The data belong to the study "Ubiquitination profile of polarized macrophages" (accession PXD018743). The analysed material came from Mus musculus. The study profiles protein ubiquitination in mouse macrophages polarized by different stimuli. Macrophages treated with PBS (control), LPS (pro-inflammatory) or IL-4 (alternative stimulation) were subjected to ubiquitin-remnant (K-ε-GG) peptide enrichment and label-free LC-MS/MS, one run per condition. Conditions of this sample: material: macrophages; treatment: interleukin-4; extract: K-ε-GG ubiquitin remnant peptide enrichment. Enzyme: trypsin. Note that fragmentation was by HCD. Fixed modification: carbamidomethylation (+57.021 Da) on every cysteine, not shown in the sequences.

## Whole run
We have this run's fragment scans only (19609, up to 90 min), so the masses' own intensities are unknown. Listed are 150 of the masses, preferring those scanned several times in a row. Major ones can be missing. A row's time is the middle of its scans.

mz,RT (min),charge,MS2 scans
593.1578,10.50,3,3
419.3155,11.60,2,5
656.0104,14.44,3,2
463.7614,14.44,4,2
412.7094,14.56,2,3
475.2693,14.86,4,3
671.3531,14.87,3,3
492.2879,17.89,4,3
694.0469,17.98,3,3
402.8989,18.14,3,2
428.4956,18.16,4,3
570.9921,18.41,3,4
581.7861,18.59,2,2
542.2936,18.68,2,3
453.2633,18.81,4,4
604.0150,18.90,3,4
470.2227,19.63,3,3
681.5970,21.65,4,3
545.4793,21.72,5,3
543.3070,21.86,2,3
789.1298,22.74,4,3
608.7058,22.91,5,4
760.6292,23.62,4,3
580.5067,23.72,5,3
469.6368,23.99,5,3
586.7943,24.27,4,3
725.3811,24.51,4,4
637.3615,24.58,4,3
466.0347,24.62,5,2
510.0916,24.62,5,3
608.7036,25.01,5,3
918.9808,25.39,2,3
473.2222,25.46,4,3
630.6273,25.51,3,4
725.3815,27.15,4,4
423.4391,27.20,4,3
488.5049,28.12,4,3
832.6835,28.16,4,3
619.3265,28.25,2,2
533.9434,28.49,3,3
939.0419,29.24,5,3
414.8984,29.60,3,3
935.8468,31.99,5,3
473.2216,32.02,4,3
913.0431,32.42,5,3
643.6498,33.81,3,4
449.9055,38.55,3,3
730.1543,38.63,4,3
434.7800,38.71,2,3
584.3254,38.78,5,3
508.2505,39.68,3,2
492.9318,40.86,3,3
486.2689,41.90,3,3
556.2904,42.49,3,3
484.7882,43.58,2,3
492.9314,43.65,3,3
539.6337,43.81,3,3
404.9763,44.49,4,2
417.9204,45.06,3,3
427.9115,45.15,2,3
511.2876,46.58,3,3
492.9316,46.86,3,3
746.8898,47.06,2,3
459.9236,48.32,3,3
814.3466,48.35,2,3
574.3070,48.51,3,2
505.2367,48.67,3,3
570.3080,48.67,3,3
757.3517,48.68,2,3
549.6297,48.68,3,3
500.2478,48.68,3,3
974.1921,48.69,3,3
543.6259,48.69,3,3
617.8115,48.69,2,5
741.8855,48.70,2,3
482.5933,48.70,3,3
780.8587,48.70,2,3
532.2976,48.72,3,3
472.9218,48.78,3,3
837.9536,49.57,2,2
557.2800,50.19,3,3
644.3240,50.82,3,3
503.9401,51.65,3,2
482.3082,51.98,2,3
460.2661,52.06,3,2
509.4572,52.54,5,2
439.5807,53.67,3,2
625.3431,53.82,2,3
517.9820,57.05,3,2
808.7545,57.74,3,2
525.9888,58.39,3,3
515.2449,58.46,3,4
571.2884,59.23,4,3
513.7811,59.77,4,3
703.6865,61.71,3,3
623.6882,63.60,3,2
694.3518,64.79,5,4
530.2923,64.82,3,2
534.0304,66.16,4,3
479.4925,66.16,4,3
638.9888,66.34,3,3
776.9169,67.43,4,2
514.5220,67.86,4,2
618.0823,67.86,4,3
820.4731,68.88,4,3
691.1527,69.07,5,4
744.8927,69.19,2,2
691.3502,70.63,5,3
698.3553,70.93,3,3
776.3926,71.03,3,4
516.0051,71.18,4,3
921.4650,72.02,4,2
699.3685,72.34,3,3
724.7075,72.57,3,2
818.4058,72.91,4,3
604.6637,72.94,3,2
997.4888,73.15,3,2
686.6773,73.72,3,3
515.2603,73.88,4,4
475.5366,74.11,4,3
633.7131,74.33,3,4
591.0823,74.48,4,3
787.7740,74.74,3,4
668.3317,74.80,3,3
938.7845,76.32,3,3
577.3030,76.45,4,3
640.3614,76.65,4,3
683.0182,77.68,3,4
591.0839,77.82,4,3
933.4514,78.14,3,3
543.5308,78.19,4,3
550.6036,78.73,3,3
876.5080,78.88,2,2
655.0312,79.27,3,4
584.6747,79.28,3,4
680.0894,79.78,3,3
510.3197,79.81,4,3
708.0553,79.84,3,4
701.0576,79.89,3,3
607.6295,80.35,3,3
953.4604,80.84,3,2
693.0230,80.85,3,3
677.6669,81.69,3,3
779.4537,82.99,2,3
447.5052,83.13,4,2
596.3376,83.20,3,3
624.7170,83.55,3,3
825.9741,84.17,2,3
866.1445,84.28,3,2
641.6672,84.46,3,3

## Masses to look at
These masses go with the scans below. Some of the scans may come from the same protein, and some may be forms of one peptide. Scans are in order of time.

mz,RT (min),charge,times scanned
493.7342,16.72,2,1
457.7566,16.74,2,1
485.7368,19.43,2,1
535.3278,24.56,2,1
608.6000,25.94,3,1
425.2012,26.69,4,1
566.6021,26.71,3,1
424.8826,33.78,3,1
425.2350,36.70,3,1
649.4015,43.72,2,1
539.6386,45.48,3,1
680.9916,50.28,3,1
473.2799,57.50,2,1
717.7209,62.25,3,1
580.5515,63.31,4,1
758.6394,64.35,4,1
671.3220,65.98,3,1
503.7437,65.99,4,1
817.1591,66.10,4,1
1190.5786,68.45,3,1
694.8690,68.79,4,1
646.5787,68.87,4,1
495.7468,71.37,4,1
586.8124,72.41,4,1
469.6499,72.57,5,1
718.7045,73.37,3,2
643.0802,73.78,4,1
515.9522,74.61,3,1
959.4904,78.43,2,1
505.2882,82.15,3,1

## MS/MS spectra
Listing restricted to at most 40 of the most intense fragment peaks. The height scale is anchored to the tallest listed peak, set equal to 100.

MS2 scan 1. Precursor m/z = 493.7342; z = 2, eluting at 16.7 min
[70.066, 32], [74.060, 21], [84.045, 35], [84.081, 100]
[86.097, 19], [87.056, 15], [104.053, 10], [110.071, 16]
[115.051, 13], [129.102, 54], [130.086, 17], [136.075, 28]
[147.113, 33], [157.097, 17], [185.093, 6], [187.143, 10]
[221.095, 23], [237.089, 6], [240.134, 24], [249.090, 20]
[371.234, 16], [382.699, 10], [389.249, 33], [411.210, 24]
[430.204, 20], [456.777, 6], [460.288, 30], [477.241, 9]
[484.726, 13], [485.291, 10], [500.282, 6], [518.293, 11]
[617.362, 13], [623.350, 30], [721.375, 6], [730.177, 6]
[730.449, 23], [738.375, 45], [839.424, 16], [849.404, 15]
Peptide candidates:
- M(ox)TDYAK(gg)K, 0.99
Source protein: 26S proteasome non-ATPase regulatory subunit 8 (Psmd8, Q9CX56)
Fragment matches:
- K-NH3 immonium, 84.081
- y1-H2O, 129.102
- y5, 738.375
- y1, 147.113
- y2, 389.249
- y3, 460.288
- y4, 623.350
- Y immonium, 136.075
- y6-H2O++, 411.210
- a2, 221.095
- T immonium, 74.060
- b2, 249.090
- y1-NH3, 130.086
- y6, 839.424
- precursor-H2O++, 484.726
- M immonium, 104.053
- internal YAK(gg), 477.241
- b2-CH4SO, 185.093

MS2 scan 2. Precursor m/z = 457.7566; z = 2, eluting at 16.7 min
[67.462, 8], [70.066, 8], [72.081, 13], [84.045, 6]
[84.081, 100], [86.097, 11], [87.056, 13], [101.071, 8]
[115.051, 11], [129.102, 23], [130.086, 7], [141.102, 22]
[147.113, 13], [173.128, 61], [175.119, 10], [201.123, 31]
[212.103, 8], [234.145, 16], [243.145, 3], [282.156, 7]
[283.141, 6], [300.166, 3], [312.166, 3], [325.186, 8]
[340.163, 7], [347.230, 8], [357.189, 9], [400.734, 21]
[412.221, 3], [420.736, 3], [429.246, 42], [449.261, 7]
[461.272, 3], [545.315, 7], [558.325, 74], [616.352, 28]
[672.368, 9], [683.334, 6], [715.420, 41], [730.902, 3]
Peptide candidates:
- K(gg)NPNLSK, 0.99
Source protein: 26S proteasome non-ATPase regulatory subunit 8 (Psmd8, Q9CX56)
Fragment matches:
- K-NH3 immonium, 84.081
- y5, 558.325
- y1-H2O, 129.102
- y2, 234.145
- y1, 147.113
- N immonium, 87.056
- L/I immonium, 86.097
- y6, 672.368
- b2, 357.189
- internal PNL, 325.186
- y3, 347.230
- P immonium, 70.066
- b2-NH3, 340.163
- y1-NH3, 130.086
- y4, 461.272
- internal PNLS, 412.221

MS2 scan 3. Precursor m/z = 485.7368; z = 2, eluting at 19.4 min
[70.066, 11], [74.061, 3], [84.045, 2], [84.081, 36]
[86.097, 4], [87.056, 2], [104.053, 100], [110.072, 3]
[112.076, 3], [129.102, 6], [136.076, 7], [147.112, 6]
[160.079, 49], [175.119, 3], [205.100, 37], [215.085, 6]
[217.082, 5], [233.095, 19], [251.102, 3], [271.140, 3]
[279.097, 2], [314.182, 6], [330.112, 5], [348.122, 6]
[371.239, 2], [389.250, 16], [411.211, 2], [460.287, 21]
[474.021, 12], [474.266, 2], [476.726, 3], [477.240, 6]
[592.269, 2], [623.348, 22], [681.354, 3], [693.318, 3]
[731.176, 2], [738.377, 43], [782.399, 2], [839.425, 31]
Against scan 1, the neutral mass is about 15.99 Da lighter. Recurring here: scan 1's y1, y2, y3, y4, y5 and y6. Shifted by that mass: that scan's b2 to 233.095.
Peptide candidates:
- MTDYAK(gg)K, 0.99
Source protein: 26S proteasome non-ATPase regulatory subunit 8 (Psmd8, Q9CX56)
Fragment matches:
- M immonium, 104.053
- y5, 738.377
- a2, 205.100
- K-NH3 immonium, 84.081
- y6, 839.425
- y4, 623.348
- y3, 460.287
- b2, 233.095
- y2, 389.250
- Y immonium, 136.076
- b3, 348.122
- y1-H2O, 129.102
- internal AK(gg), 314.182
- b2-H2O, 215.085
- y1, 147.112
- internal TD, 217.082
- b3-H2O, 330.112
- T immonium, 74.061
- precursor-H2O++, 476.726
- internal DY-CO, 251.102
- internal DY, 279.097
- internal DYAK(gg), 592.269
- y6-H2O++, 411.211
- y2-H2O, 371.239

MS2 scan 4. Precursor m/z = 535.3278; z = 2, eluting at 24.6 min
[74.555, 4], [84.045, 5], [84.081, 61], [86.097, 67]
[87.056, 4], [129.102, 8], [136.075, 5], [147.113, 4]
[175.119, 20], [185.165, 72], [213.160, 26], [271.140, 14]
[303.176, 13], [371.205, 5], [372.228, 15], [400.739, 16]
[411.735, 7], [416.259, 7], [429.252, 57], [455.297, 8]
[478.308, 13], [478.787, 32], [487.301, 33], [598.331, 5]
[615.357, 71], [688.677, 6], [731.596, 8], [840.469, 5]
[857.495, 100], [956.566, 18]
Peptide candidates:
- IVK(gg)QALQR, 0.99
Source protein: SUN domain-containing protein 2 (Sun2, Q8BJS4)
Fragment matches:
- y6, 857.495
- a2, 185.165
- y5, 615.357
- L/I immonium, 86.097
- y6++, 429.252
- y4, 487.301
- y7++, 478.787
- b2, 213.160
- y1, 175.119
- y7, 956.566
- y2, 303.176
- b3, 455.297
- y3, 416.259
- y5-NH3, 598.331
- Q-NH3 immonium, 84.045
- y6-NH3, 840.469
- internal K(gg)Q, 371.205

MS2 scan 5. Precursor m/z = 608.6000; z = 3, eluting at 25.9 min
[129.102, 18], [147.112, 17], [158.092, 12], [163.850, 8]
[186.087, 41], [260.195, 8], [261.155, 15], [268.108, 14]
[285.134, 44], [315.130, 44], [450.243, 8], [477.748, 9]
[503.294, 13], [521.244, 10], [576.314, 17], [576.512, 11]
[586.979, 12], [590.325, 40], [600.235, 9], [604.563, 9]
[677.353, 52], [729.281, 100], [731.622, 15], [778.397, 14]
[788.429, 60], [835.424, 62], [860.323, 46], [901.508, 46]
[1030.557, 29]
Peptide candidates:
- FHADEEMEGTSSK(gg)NK, 0.99
Source protein: Phosphatidylinositol 3,4,5-trisphosphate-dependent Rac exchanger 1 protein (Prex1, Q69ZK0)
Fragment matches:
- b6, 729.281
- y7, 835.424
- y5, 677.353
- b7, 860.323
- b2, 285.134
- y4, 590.325
- y1-H2O, 129.102
- y1, 147.112
- y2, 261.155
- y6, 778.397
- y3, 503.294
- b5, 600.235

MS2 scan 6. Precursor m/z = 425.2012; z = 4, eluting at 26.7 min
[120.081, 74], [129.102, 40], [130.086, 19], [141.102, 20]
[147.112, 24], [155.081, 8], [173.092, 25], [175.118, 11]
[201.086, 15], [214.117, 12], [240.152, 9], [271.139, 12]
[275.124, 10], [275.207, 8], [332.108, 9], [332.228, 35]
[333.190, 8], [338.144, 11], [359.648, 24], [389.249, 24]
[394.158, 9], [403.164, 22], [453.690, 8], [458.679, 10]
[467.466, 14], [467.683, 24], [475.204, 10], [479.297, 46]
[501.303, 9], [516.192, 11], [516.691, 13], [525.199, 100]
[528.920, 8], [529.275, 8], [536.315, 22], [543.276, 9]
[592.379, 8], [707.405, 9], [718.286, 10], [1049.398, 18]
Peptide candidates:
- AEHHQDSEDLFK(gg)K, 0.99
Source protein: SUN domain-containing protein 2 (Sun2, Q8BJS4)
Fragment matches:
- b9++, 525.199
- F immonium, 120.081
- y1-H2O, 129.102
- a2, 173.092
- b6++, 359.648
- y2, 389.249
- b8++, 467.683
- y1, 147.112
- b7++, 403.164
- y3, 536.315
- y1-NH3, 130.086
- b9, 1049.398
- b2, 201.086
- b9-NH3++, 516.691
- b9-H2O++, 516.192
- b3, 338.144
- b6, 718.286
- internal HH, 275.124
- b4, 475.204
- b8-H2O++, 458.679
- b7-H2O++, 394.158
- internal DSE, 332.108

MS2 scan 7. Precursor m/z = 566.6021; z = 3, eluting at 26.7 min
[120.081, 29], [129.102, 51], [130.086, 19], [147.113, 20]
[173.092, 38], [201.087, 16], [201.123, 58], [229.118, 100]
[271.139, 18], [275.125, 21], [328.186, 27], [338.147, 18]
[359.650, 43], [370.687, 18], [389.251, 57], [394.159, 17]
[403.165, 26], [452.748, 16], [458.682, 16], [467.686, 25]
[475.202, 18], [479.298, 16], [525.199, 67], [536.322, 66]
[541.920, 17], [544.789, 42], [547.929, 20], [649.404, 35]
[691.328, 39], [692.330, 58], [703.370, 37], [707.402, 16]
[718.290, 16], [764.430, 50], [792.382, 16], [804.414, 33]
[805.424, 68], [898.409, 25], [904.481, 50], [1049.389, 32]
Same neutral mass as scan 6, in a different charge state and at about the same time. Shared peaks include that scan's b6++, b7++, b8++, b9, b9++, y1, y2 and y3.
Peptide candidates:
- AEHHQDSEDLFK(gg)K, 0.99
Source protein: SUN domain-containing protein 2 (Sun2, Q8BJS4)
Fragment matches:
- internal DL, 229.118
- b9++, 525.199
- y3, 536.322
- internal DL-CO, 201.123
- y2, 389.251
- y1-H2O, 129.102
- y5, 764.430
- b6++, 359.650
- a2, 173.092
- y4, 649.404
- b9, 1049.389
- F immonium, 120.081
- b7++, 403.165
- b8++, 467.686
- internal HH, 275.125
- y1, 147.113
- y1-NH3, 130.086
- b3, 338.147
- b4, 475.202
- b7-H2O++, 394.159
- b2, 201.087
- b8-H2O++, 458.682
- b6, 718.290

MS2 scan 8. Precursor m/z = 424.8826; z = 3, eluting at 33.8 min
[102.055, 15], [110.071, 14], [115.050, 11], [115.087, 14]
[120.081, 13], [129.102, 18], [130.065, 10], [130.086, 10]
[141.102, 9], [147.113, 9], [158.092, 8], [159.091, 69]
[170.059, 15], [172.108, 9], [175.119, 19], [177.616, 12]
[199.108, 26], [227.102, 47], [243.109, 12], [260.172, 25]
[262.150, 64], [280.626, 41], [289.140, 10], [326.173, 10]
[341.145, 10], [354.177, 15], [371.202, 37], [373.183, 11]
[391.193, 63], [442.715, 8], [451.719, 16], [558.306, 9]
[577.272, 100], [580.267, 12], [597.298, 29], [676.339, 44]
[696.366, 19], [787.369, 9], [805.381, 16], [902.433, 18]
Peptide candidates:
- K(gg)QPEVWESR, 0.99
Source protein: SUN domain-containing protein 2 (Sun2, Q8BJS4)
Fragment matches:
- y4, 577.272
- W immonium, 159.091
- y2, 262.150
- y3, 391.193
- internal PE, 227.102
- y5, 676.339
- y4-NH3++, 280.626
- b2, 371.202
- b4, 597.298
- internal PE-CO, 199.108
- b5, 696.366
- y1, 175.119
- y7, 902.433
- y6, 805.381
- y7++, 451.719
- E immonium, 102.055
- b2-NH3, 354.177
- b4-NH3, 580.267
- y3-H2O, 373.183
- y4++, 289.140
- internal PEV, 326.173
- y6-H2O, 787.369
- y1-NH3, 158.092
- y7-H2O++, 442.715

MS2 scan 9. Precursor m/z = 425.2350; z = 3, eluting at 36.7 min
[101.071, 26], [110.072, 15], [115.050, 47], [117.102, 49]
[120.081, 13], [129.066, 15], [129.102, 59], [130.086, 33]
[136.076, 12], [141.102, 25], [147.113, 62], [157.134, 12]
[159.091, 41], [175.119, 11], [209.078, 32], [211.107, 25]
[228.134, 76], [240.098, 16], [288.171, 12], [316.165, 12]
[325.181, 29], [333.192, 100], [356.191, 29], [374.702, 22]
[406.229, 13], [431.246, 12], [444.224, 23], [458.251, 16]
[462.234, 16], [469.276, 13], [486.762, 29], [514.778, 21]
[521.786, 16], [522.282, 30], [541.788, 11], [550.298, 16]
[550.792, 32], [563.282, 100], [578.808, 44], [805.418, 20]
Peptide candidates:
- VQQLK(gg)TEWK, 0.99
Source protein: SUN domain-containing protein 2 (Sun2, Q8BJS4)
Fragment matches:
- y2, 333.192
- y4, 563.282
- b2, 228.134
- y1, 147.113
- y1-H2O, 129.102
- y8-H2O++, 578.808
- W immonium, 159.091
- y1-NH3, 130.086
- b3, 356.191
- Q immonium, 101.071
- b2-NH3, 211.107
- y3-H2O, 444.224
- y7-H2O++, 514.778
- y5, 805.418
- y3, 462.234
- b4, 469.276
- y2-NH3, 316.165

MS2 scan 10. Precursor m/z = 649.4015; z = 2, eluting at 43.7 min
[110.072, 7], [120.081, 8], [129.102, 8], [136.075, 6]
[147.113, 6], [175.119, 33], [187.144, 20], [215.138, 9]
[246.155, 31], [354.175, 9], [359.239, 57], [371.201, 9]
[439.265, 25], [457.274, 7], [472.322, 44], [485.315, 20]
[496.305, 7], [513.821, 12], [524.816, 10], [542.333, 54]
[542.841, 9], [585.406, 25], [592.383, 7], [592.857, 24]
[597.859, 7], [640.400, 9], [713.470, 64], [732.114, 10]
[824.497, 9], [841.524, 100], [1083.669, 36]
Peptide candidates:
- LTK(gg)QQLILAR, 0.99
Source protein: 26S proteasome non-ATPase regulatory subunit 8 (Psmd8, Q9CX56)
Fragment matches:
- y7, 841.524
- y6, 713.470
- y3, 359.239
- y8++, 542.333
- y4, 472.322
- y8, 1083.669
- y1, 175.119
- y2, 246.155
- y5, 585.406
- b3-H2O, 439.265
- y9++, 592.857
- a2, 187.144
- internal K(gg)Q, 371.201
- precursor-H2O++, 640.400
- y7-NH3, 824.497
- b2, 215.138
- b3, 457.274

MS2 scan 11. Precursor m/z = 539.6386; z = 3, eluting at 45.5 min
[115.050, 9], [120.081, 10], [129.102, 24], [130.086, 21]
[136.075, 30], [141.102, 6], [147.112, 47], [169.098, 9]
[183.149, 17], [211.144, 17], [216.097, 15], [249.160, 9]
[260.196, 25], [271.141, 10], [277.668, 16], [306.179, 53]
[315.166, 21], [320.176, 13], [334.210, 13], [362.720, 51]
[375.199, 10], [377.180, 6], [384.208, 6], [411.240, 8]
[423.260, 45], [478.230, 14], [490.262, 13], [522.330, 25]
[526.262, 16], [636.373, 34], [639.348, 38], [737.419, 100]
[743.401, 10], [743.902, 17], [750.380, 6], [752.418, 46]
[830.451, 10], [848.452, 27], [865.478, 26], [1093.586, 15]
Peptide candidates:
- LPAK(gg)DIQTNVYIK, 0.99
Source protein: 26S proteasome non-ATPase regulatory subunit 8 (Psmd8, Q9CX56)
Fragment matches:
- y6, 737.419
- y1, 147.112
- y3, 423.260
- b5, 639.348
- y5, 636.373
- Y immonium, 136.075
- y7-NH3, 848.452
- y7, 865.478
- y2, 260.196
- y4, 522.330
- y1-H2O, 129.102
- internal TNV, 315.166
- y1-NH3, 130.086
- b2, 211.144
- y12-NH3++, 743.902
- a2, 183.149
- internal PAK(gg)D, 526.262
- y9, 1093.586
- internal TN, 216.097
- internal TNVY, 478.230
- internal NVYI, 490.262
- b5++, 320.176
- y12-H2O++, 743.401
- internal PA, 169.098
- internal PA-CO, 141.102
- internal NVY, 377.180

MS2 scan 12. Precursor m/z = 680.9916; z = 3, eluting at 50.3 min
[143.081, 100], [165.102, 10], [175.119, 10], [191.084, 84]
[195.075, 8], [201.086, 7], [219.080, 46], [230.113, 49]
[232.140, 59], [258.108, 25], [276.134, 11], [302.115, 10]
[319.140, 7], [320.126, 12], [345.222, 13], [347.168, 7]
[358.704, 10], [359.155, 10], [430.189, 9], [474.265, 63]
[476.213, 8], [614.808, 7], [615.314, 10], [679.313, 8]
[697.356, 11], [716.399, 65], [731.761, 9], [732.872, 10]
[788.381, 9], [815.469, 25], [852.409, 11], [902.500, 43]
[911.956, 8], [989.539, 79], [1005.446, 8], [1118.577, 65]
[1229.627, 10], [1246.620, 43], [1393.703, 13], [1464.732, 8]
Peptide candidates:
- SMTQEAFQESSVK(gg)ELGR, 0.99
Source protein: SUN domain-containing protein 2 (Sun2, Q8BJS4)
Fragment matches:
- a2, 191.084
- y8, 989.539
- y9, 1118.577
- y5, 716.399
- y4, 474.265
- y2, 232.140
- internal TQ, 230.113
- b2, 219.080
- y7, 902.500
- y10, 1246.620
- internal QE, 258.108
- y6, 815.469
- y3, 345.222
- y11, 1393.703
- b3, 320.126
- internal FQ, 276.134
- y14-H2O++, 852.409
- y11++, 697.356
- y10-NH3++, 615.314
- internal TQE, 359.155
- y12++, 732.872
- b3-H2O, 302.115
- y1, 175.119
- y5++, 358.704
- y13-H2O++, 788.381
- internal TQEA, 430.189
- y12, 1464.732
- internal QEAF, 476.213
- y15++, 911.956
- y10-H2O++, 614.808
- internal EA, 201.086
- internal AFQ, 347.168

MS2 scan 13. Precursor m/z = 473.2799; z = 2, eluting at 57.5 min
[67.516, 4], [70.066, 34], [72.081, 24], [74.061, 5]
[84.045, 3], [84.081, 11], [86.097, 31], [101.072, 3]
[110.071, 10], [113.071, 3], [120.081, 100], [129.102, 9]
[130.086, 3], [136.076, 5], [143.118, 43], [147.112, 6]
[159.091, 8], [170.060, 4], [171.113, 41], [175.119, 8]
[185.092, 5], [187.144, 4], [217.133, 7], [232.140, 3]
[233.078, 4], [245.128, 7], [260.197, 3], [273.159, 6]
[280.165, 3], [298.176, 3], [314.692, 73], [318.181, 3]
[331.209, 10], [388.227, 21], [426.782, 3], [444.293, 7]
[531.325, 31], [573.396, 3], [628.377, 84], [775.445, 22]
Peptide candidates: unidentified

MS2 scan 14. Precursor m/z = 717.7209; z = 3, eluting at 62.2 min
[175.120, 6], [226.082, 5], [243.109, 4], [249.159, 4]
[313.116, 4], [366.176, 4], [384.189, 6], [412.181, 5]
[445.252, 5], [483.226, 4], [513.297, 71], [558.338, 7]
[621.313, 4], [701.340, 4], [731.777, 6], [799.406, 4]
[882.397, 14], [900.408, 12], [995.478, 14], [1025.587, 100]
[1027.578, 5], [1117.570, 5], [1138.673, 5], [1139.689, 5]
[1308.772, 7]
Peptide candidates:
- QNSVADEVGLLPQK(gg)IQAAR, 0.90
Source protein: SUN domain-containing protein 2 (Sun2, Q8BJS4)
Fragment matches:
- y8, 1025.587
- y8++, 513.297
- b9-H2O, 882.397
- b10-H2O, 995.478
- b9, 900.408
- y11, 1308.772
- y5, 558.338
- y1, 175.120
- b4-NH3, 412.181
- y4, 445.252
- b2-NH3, 226.082
- y9, 1138.673
- b2, 243.109
- b3-NH3, 313.116

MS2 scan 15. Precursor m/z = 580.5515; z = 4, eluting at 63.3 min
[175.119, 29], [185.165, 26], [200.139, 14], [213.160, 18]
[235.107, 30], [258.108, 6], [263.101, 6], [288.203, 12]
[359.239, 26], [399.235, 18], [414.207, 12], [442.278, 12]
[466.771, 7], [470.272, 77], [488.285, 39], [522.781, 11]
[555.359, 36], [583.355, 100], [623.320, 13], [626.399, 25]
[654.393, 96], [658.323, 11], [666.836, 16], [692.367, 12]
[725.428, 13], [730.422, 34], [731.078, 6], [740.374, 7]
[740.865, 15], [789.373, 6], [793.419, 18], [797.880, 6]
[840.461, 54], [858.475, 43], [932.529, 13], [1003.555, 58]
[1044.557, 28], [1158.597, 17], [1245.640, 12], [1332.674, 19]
Peptide candidates:
- RLEALAADFSSNWQK(gg)EAIR, 0.99
Source protein: SUN domain-containing protein 2 (Sun2, Q8BJS4)
Fragment matches:
- b5, 583.355
- b6, 654.393
- b4, 470.272
- b8, 840.461
- y6, 858.475
- y4, 488.285
- a5, 555.359
- y5, 730.422
- internal FS, 235.107
- y1, 175.119
- y7, 1044.557
- y3, 359.239
- a6, 626.399
- y10, 1332.674
- b3, 399.235
- y8, 1158.597
- y10++, 666.836
- b7, 725.428
- y9++, 623.320
- y9, 1245.640
- y2, 288.203
- a4, 442.278
- y7++, 522.781
- y10-NH3++, 658.323
- y11++, 740.374
- internal AAD, 258.108
- internal DF, 263.101
- y12-NH3++, 789.373
- y12++, 797.880

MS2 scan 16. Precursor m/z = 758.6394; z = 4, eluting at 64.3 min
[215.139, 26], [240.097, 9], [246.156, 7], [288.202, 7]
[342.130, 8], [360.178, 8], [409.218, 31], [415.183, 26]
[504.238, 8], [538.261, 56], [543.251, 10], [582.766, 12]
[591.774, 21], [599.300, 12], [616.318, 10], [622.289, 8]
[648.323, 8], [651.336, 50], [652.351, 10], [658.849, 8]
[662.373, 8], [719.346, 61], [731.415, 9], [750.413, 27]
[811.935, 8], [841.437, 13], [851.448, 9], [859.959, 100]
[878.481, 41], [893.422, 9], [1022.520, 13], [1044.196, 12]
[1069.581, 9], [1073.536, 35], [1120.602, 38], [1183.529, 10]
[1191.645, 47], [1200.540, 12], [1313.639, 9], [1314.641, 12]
Peptide candidates:
- ASQQQKPEDSTIPSTELAK(gg)QVIEYAR, 0.90
Source protein: 26S proteasome non-ATPase regulatory subunit 8 (Psmd8, Q9CX56)
Fragment matches:
- y14++, 859.959
- y4, 538.261
- y5, 651.336
- y9, 1191.645
- y7, 878.481
- y8, 1120.602
- y3, 409.218
- y6, 750.413
- internal PSTE, 415.183
- internal TI, 215.139
- b11-H2O++, 591.774
- b11, 1200.540
- internal PSTELA, 599.300
- b12 iso1, 1314.641
- b5, 543.251
- b11-NH3, 1183.529
- b12, 1313.639
- y14-NH3++, 851.448
- b12-H2O++, 648.323
- internal PED, 342.130
- y2, 246.156

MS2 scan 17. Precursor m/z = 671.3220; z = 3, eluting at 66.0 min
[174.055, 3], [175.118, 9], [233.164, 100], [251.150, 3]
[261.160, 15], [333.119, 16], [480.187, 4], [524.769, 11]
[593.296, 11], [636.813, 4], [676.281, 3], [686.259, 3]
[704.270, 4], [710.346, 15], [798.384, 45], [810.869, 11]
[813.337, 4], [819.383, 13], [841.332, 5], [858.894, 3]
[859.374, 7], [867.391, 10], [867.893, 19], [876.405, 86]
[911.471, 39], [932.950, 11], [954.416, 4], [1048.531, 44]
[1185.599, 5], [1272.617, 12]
Peptide candidates:
- FINW(diox)FSHHLSNFQFR, 0.90
Source protein: Nuclear cap-binding protein subunit 1 (Ncbp1, Q3UYV9)
Fragment matches:
- a2, 233.164
- y13++, 876.405
- y6, 798.384
- y8, 1048.531
- y7, 911.471
- y13-NH3++, 867.893
- internal NW(diox), 333.119
- y11++, 710.346
- b2, 261.160
- y12++, 819.383
- y10, 1272.617
- y12-NH3++, 810.869
- y8++, 524.769
- y14++, 932.950
- y9++, 593.296
- y13-H2O++, 867.391
- y1, 175.118
- y9, 1185.599
- y10++, 636.813
- internal NW(diox)F, 480.187
- internal HL, 251.150

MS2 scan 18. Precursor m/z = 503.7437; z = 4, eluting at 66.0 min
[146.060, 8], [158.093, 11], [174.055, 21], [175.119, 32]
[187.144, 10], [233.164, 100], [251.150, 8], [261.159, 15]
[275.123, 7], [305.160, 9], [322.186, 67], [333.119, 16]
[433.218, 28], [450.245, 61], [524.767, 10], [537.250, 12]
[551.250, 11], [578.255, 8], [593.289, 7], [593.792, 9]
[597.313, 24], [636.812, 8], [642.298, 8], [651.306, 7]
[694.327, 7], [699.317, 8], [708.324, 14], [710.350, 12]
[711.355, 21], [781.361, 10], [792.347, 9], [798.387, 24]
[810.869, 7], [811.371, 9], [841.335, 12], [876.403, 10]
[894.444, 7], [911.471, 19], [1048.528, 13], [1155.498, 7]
The same neutral mass as scan 17, in a different charge state and at about the same time. Shared peaks include that scan's y1, y6, y7, y8, y8++, y10++, y11++ and y13++.
Peptide candidates:
- FINW(diox)FSHHLSNFQFR, 0.90
Source protein: Nuclear cap-binding protein subunit 1 (Ncbp1, Q3UYV9)
Fragment matches:
- a2, 233.164
- y2, 322.186
- y3, 450.245
- y1, 175.119
- y3-NH3, 433.218
- y4, 597.313
- y6, 798.387
- y5, 711.355
- y7, 911.471
- internal NW(diox), 333.119
- b2, 261.159
- b11++, 708.324
- y8, 1048.528
- y11++, 710.350
- y1-NH3, 158.093
- b8++, 551.250
- y13++, 876.403
- y6-NH3, 781.361
- y8++, 524.767
- y2-NH3, 305.160
- y12-NH3++ iso1, 811.371
- b10-H2O++, 642.298
- y10++, 636.812
- internal HL, 251.150
- b11-H2O++, 699.317
- y12-NH3++, 810.869
- internal HH, 275.123
- y7-NH3, 894.444
- y5-NH3, 694.327
- b10++, 651.306

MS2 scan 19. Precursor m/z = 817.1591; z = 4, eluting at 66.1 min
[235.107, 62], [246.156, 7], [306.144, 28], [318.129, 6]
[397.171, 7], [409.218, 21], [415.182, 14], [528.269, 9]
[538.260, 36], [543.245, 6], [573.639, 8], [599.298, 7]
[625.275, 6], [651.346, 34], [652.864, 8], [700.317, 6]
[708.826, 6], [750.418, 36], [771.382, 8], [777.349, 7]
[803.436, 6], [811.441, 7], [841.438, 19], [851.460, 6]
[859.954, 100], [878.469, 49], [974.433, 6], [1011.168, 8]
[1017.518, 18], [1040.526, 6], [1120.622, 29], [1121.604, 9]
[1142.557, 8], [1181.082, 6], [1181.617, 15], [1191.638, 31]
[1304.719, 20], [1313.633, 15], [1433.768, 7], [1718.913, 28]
Compared with scan 16, this peptide measures about 234.08 Da heavier. Shared peaks include scan 16's y3, y4, y5, y6, y7, y8, y9 and y14++.
Peptide candidates:
- SFASQQQKPEDSTIPSTELAK(gg)QVIEYAR, 0.90
Source protein: 26S proteasome non-ATPase regulatory subunit 8 (Psmd8, Q9CX56)
Fragment matches:
- y14++, 859.954
- b2, 235.107
- y7, 878.469
- y6, 750.418
- y4, 538.260
- y5, 651.346
- y9, 1191.638
- y8, 1120.622
- b3, 306.144
- y14, 1718.913
- y3, 409.218
- y10, 1304.719
- internal PSTE, 415.182
- y10++, 652.864
- y26+++, 1011.168
- y14+++, 573.639
- internal PSTELA, 599.298
- y11, 1433.768
- y13++, 811.441
- b7, 777.349
- y2, 246.156
- b13-H2O++, 708.826
- internal STE, 318.129
- y20++, 1181.082

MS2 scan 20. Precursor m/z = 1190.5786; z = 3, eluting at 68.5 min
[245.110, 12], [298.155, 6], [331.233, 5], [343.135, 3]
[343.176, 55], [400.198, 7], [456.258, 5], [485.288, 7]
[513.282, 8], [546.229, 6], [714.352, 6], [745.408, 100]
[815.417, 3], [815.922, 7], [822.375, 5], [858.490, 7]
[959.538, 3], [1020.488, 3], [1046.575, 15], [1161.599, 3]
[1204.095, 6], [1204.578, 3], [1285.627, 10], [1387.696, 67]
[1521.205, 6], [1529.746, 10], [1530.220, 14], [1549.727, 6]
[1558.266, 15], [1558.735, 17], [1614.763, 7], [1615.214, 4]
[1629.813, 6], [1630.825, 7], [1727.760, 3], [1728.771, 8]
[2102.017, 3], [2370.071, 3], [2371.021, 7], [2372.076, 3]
Peptide candidates:
- GWVLGPNNYYSFASQQQK(gg)PEDSTIPSTELAK, 0.90
Source protein: 26S proteasome non-ATPase regulatory subunit 8 (Psmd8, Q9CX56)
Fragment matches:
- y7, 745.408
- y13, 1387.696
- b3, 343.176
- y10, 1046.575
- b5, 513.282
- y8, 858.490
- y14 iso1, 1630.825
- a5, 485.288
- y14, 1629.813
- b4, 456.258
- y3, 331.233
- y14++, 815.417
- y11, 1161.599
- y9, 959.538

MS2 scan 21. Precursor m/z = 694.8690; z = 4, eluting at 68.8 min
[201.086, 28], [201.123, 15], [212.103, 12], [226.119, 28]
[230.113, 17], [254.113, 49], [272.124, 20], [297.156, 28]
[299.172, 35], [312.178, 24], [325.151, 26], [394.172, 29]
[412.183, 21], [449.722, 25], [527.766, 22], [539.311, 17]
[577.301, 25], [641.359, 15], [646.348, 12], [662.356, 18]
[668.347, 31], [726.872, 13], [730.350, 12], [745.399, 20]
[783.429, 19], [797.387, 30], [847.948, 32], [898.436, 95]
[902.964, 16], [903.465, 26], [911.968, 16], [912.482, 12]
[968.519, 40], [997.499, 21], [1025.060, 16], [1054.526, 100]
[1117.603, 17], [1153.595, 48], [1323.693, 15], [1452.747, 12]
Peptide candidates:
- EAAASLGQILQK(gg)EGIVGVTEEQVHR, 0.99
Source protein: SUN domain-containing protein 2 (Sun2, Q8BJS4)
Fragment matches:
- y9, 1054.526
- y7, 898.436
- b3-H2O, 254.113
- y10, 1153.595
- y16++, 968.519
- internal LGQ, 299.172
- y14++, 847.948
- y5, 668.347
- y6, 797.387
- b2, 201.086
- b4-H2O, 325.151
- y15-NH3++, 903.465
- y10++, 577.301
- y7++, 449.722
- y2, 312.178
- y9++, 527.766
- b5-H2O, 412.183
- y8, 997.499
- b3, 272.124
- y19+++, 745.399
- y12++, 662.356
- y19++, 1117.603
- y4, 539.311
- internal AAS, 230.113
- y15++, 911.968
- y15-H2O++, 902.964
- y17++, 1025.060
- y12, 1323.693
- internal SL, 201.123
- y13++, 726.872
- internal AAS-H2O, 212.103
- y13, 1452.747

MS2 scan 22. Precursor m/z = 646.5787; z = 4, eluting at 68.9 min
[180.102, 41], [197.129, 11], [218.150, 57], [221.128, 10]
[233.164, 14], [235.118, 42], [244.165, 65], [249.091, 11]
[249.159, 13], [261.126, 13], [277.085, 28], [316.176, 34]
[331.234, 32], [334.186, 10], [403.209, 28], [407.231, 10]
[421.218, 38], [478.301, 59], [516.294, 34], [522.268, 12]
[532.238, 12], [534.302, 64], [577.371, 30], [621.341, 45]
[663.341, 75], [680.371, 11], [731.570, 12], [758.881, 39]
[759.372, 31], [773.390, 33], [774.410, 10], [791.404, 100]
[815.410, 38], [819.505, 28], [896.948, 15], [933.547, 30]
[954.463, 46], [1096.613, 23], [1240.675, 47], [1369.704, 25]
Peptide candidates:
- HPVSLEQYLM(ox)EGSYNK(gg)VFLAK, 0.99
Source protein: 26S proteasome non-ATPase regulatory subunit 8 (Psmd8, Q9CX56)
Fragment matches:
- b7, 791.404
- b6, 663.341
- b5, 534.302
- y4, 478.301
- y2, 218.150
- y10, 1240.675
- b8, 954.463
- b2, 235.118
- y12++, 758.881
- y13++, 815.410
- b4, 421.218
- b5-H2O, 516.294
- b3-H2O, 316.176
- b7-H2O, 773.390
- y3, 331.234
- y7, 933.547
- y5, 577.371
- y6, 819.505
- internal M(ox)E, 277.085
- b4-H2O, 403.209
- y11, 1369.704
- y8, 1096.613
- y14++, 896.948
- internal LM(ox), 261.126
- internal PV, 197.129
- internal M(ox)E-CO, 249.091
- b3, 334.186

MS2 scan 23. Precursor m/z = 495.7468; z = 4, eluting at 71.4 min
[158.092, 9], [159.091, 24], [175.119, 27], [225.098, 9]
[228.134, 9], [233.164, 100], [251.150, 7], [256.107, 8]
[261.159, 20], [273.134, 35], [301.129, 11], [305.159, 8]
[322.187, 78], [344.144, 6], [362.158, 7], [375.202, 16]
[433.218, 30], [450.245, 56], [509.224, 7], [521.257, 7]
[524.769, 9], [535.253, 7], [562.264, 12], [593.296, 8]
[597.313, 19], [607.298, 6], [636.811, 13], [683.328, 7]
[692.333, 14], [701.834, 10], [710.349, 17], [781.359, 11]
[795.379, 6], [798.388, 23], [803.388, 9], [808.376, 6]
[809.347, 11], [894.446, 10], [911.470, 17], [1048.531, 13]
Compared with scan 17, this peptide measures about 31.99 Da lighter. Shared peaks include scan 17's y1, y6, y7, y8, y8++, y9++, y10++ and y11++. Moved by the same mass, divided by the ion's charge: scan 17's y12++ to 803.388.
Peptide candidates:
- FINWFSHHLSNFQFR, 0.99
Source protein: Nuclear cap-binding protein subunit 1 (Ncbp1, Q3UYV9)
Fragment matches:
- a2, 233.164
- y2, 322.187
- y3, 450.245
- internal NW-CO, 273.134
- y3-NH3, 433.218
- y1, 175.119
- W immonium, 159.091
- y6, 798.388
- b2, 261.159
- y4, 597.313
- y11++, 710.349
- y7, 911.470
- b3, 375.202
- b11++, 692.333
- y10++, 636.811
- y8, 1048.531
- y6-NH3, 781.359
- internal NW, 301.129
- y11-NH3++, 701.834
- y7-NH3, 894.446
- y8++, 524.769
- internal IN, 228.134
- internal SH, 225.098
- y1-NH3, 158.092
- y12++, 803.388
- y9++, 593.296
- y2-NH3, 305.159
- internal HL, 251.150
- b11-H2O++, 683.328
- internal FSHH, 509.224
- b8++, 535.253
- internal SHH, 362.158
- b6, 795.379
- internal SHH-H2O, 344.144

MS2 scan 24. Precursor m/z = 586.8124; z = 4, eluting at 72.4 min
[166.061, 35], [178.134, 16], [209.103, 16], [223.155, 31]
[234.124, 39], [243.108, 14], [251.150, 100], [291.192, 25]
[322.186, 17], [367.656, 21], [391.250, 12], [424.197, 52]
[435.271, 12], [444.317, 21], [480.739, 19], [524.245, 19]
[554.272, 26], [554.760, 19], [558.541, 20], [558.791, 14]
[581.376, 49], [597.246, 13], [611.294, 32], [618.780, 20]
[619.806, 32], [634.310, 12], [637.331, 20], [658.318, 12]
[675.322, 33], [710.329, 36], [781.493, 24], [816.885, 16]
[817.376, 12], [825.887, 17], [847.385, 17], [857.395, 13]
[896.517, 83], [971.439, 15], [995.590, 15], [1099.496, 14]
Peptide candidates:
- LHGCLEHLFNQVDSIHALLK, 0.99
Source protein: Phosphatidylinositol 3,4,5-trisphosphate-dependent Rac exchanger 1 protein (Prex1, Q69ZK0)
Fragment matches:
- b2, 251.150
- y8, 896.517
- b7++, 424.197
- y5, 581.376
- b6, 710.329
- b11++, 675.322
- b10++, 611.294
- a2, 223.155
- b9++, 554.272
- y5++, 291.192
- y7, 781.493
- y4, 444.317
- y19++++, 558.541
- b8++, 480.739
- b7, 847.385
- b14++, 825.887
- internal IHA, 322.186
- internal HA, 209.103
- b14-H2O++, 816.885
- y9, 995.590
- y19++++ iso1, 558.791
- internal NQ, 243.108
- b14-NH3++, 817.376
- internal IHAL, 435.271
- b16+++, 634.310
- y7++, 391.250

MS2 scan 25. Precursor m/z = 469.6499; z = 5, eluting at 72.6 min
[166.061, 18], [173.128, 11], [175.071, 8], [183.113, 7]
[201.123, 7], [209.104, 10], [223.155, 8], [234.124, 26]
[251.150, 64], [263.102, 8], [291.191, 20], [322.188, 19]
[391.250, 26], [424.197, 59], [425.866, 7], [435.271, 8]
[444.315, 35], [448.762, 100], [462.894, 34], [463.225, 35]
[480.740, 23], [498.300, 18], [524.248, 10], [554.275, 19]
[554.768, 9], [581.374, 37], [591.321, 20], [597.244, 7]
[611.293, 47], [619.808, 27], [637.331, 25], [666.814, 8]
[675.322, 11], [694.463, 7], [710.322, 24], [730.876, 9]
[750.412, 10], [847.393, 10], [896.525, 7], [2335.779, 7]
Same neutral mass as scan 24, at another charge and at about the same time. The peaks in common include scan 24's b9++, b10++, b11++, y4, y5, y5++, y7++ and y8.
Peptide candidates:
- LHGCLEHLFNQVDSIHALLK, 0.99
Source protein: Phosphatidylinositol 3,4,5-trisphosphate-dependent Rac exchanger 1 protein (Prex1, Q69ZK0)
Fragment matches:
- y8++, 448.762
- b2, 251.150
- b7++, 424.197
- b10++, 611.293
- y5, 581.374
- y4, 444.315
- y7++, 391.250
- b6, 710.322
- b8++, 480.740
- y5++, 291.191
- internal IHA, 322.188
- b9++, 554.275
- y9++, 498.300
- b11++, 675.322
- internal SI-CO, 173.128
- b7, 847.393
- internal HA, 209.104
- internal IHAL, 435.271
- b11-NH3++, 666.814
- a2, 223.155
- internal SI, 201.123
- y6, 694.463
- y8, 896.525
- internal SI-H2O, 183.113

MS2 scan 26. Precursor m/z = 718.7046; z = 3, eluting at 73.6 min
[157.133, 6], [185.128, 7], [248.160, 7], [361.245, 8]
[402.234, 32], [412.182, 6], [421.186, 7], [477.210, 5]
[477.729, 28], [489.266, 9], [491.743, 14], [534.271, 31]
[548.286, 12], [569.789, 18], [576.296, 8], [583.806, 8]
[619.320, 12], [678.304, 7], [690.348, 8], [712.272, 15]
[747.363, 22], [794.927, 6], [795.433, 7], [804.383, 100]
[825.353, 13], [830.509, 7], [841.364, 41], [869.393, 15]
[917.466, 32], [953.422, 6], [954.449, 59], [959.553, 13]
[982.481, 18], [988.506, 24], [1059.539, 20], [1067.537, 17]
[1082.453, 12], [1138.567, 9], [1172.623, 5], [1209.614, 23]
Peptide candidates:
- DEMHAQLQELENK(gg)ILTK, 0.90
Source protein: SUN domain-containing protein 2 (Sun2, Q8BJS4)
Fragment matches:
- b6, 712.272
- y7, 959.553
- b7, 825.353
- b9, 1082.453
- y3, 361.245
- y2, 248.160
- y6, 830.509
- b8, 953.422
- b8++, 477.210

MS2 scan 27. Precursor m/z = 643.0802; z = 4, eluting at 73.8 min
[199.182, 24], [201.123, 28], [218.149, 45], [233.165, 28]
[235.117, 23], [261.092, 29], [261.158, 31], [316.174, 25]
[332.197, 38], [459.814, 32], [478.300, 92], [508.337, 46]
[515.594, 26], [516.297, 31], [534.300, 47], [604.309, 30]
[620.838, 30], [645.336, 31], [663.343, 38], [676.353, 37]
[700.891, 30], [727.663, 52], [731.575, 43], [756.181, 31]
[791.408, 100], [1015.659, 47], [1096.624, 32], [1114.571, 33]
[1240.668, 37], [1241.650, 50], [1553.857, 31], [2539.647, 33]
Peptide candidates:
- HPVSLEQYLMEGSYNK(gg)VFLAK at M+2, 0.90
Source protein: 26S proteasome non-ATPase regulatory subunit 8 (Psmd8, Q9CX56)
Fragment matches:
- b7, 791.408
- y4, 478.300
- b5, 534.300
- y2, 218.149
- b6, 663.343
- internal FLA, 332.197
- y10, 1240.668
- y11-H2O++, 676.353
- y8, 1096.624
- b6-H2O, 645.336
- internal FL, 261.158
- b5-H2O, 516.297
- y10++, 620.838
- internal ME, 261.092
- y2-NH3, 201.123
- internal FL-CO, 233.165
- b3-H2O, 316.174
- b2, 235.117

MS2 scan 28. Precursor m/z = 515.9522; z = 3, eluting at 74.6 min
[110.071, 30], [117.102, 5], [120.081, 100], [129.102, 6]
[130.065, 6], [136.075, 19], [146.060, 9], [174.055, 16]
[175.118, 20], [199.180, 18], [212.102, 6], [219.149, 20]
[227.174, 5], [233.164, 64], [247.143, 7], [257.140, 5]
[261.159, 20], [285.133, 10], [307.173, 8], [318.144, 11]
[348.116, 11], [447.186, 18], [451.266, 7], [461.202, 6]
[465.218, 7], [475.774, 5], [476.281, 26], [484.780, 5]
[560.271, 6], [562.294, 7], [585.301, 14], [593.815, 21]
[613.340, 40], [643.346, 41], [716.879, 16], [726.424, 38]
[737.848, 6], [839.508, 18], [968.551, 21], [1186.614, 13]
Peptide candidates:
- LFVW(diox)EILHSTIR, 0.90
Source protein: Nuclear cap-binding protein subunit 1 (Ncbp1, Q3UYV9)
Fragment matches:
- F immonium, 120.081
- a2, 233.164
- y10++, 643.346
- y5, 613.340
- y6, 726.424
- H immonium, 110.071
- y4, 476.281
- y9++, 593.815
- y8, 968.551
- y1, 175.118
- b2, 261.159
- internal FV-CO, 219.149
- internal VW(diox)E, 447.186
- y7, 839.508
- internal IL-CO, 199.180
- y11++, 716.879
- y9-NH3++, 585.301
- y9, 1186.614
- internal VW(diox), 318.144
- internal W(diox)E, 348.116
- y5++, 307.173
- internal FV, 247.143
- internal ILHS, 451.266
- internal VW(diox)EI, 560.271
- internal W(diox)EI, 461.202
- internal IL, 227.174
- y8-H2O++, 475.774
- y8++, 484.780

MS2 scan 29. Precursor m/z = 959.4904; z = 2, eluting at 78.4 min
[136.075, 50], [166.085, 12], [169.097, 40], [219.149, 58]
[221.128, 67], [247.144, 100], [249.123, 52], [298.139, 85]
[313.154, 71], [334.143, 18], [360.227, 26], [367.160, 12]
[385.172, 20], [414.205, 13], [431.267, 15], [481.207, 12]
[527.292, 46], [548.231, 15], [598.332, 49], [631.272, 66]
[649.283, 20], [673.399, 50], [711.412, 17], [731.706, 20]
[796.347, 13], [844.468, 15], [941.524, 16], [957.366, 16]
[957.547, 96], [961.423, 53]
Peptide candidates:
- VFLAK(gg)GNIPAESYTFF, 0.99
Source protein: 26S proteasome non-ATPase regulatory subunit 8 (Psmd8, Q9CX56)
Fragment matches:
- b2, 247.144
- b8, 957.547
- internal PAE, 298.139
- y2, 313.154
- internal TF-CO, 221.128
- a2, 219.149
- y8, 961.423
- internal TF, 249.123
- b5, 673.399
- Y immonium, 136.075
- internal K(gg)GNI, 527.292
- internal PA, 169.097
- b3, 360.227
- internal PAESYT, 649.283
- internal PAES, 385.172
- b7, 844.468
- internal PAESY, 548.231
- b4, 431.267
- y3, 414.205
- y1, 166.085

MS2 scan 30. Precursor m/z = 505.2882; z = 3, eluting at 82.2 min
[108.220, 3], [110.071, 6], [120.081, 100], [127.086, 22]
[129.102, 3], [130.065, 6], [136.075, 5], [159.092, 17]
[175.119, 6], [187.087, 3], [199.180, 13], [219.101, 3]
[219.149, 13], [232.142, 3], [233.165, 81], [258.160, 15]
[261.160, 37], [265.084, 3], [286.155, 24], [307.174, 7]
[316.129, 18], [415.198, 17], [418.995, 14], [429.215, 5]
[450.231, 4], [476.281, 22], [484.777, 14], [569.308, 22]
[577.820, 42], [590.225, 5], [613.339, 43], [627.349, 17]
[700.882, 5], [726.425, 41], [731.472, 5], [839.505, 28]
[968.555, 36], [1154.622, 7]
Relative to scan 28, the neutral mass is about 31.99 Da lighter. Recurring here: that scan's y1, y4, y5, y5++, y6, y7, y8 and y8++. Moved by the same mass, divided by the ion's charge: scan 28's y9 to 1154.622, y9++ to 577.820, y10++ to 627.349, y11++ to 700.882.
Peptide candidates:
- LFVWEILHSTIR, 0.99
Source protein: Nuclear cap-binding protein subunit 1 (Ncbp1, Q3UYV9)
Fragment matches:
- F immonium, 120.081
- a2, 233.165
- y5, 613.339
- y9++, 577.820
- y6, 726.425
- b2, 261.160
- y8, 968.555
- y7, 839.505
- internal VW, 286.155
- y4, 476.281
- y9-NH3++, 569.308
- internal WE, 316.129
- internal VWE, 415.198
- y10++, 627.349
- W immonium, 159.092
- internal VW-CO, 258.160
- y8++, 484.777
- y9, 1154.622
- y5++, 307.174
- H immonium, 110.071
- y1, 175.119
- y11++, 700.882
- internal WEI, 429.215

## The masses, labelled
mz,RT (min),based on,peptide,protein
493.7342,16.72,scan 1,M(ox)TDYAK(gg)K,Psmd8
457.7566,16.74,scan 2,K(gg)NPNLSK,Psmd8
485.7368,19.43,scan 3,MTDYAK(gg)K,Psmd8
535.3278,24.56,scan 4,IVK(gg)QALQR,Sun2
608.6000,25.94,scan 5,FHADEEMEGTSSK(gg)NK,Prex1
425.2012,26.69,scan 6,AEHHQDSEDLFK(gg)K,Sun2
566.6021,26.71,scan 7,AEHHQDSEDLFK(gg)K,Sun2
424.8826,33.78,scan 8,K(gg)QPEVWESR,Sun2
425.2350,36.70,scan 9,VQQLK(gg)TEWK,Sun2
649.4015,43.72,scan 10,LTK(gg)QQLILAR,Psmd8
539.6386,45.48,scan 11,LPAK(gg)DIQTNVYIK,Psmd8
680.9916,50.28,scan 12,SMTQEAFQESSVK(gg)ELGR,Sun2
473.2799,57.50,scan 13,not assigned,-
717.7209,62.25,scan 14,QNSVADEVGLLPQK(gg)IQAAR,Sun2
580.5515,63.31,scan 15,RLEALAADFSSNWQK(gg)EAIR,Sun2
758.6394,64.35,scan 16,ASQQQKPEDSTIPSTELAK(gg)QVIEYAR,Psmd8
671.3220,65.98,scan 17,FINW(diox)FSHHLSNFQFR,Ncbp1
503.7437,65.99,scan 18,FINW(diox)FSHHLSNFQFR,Ncbp1
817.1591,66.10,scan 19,SFASQQQKPEDSTIPSTELAK(gg)QVIEYAR,Psmd8
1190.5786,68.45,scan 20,GWVLGPNNYYSFASQQQK(gg)PEDSTIPSTELAK,Psmd8
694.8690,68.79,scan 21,EAAASLGQILQK(gg)EGIVGVTEEQVHR,Sun2
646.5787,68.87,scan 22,HPVSLEQYLM(ox)EGSYNK(gg)VFLAK,Psmd8
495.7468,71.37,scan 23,FINWFSHHLSNFQFR,Ncbp1
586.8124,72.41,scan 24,LHGCLEHLFNQVDSIHALLK,Prex1
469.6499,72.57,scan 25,LHGCLEHLFNQVDSIHALLK,Prex1
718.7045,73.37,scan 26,DEMHAQLQELENK(gg)ILTK,Sun2
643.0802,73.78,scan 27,HPVSLEQYLMEGSYNK(gg)VFLAK at M+2,Psmd8
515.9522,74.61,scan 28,LFVW(diox)EILHSTIR,Ncbp1
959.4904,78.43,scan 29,VFLAK(gg)GNIPAESYTFF,Psmd8
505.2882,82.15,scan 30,LFVWEILHSTIR,Ncbp1

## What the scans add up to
- Scans 1, 2, 3, 10, 11, 16, 19, 20, 22, 27 and 29: 9 peptides of 26S proteasome non-ATPase regulatory subunit 8 (Psmd8, Q9CX56). These scans cover residues 108-114, 139-148, 218-262, 302-308 and 310-347 of its 353 residues.
- Scans 4, 6, 7, 8, 9, 12, 14, 15, 21 and 26: 9 peptides of SUN domain-containing protein 2 (Sun2, Q8BJS4). These scans cover residues 270-278, 300-318, 378-390, 402-427, 446-464, 493-509 and 520-552 of its 731 residues.
- Scans 5, 24 and 25: 2 peptides of Phosphatidylinositol 3,4,5-trisphosphate-dependent Rac exchanger 1 protein (Prex1, Q69ZK0). These scans cover residues 590-604 and 1209-1228 of its 1650 residues.
- Scans 17, 18, 23, 28 and 30: 2 peptides of Nuclear cap-binding protein subunit 1 (Ncbp1, Q3UYV9). These scans cover residues 413-427 and 635-646 of its 790 residues.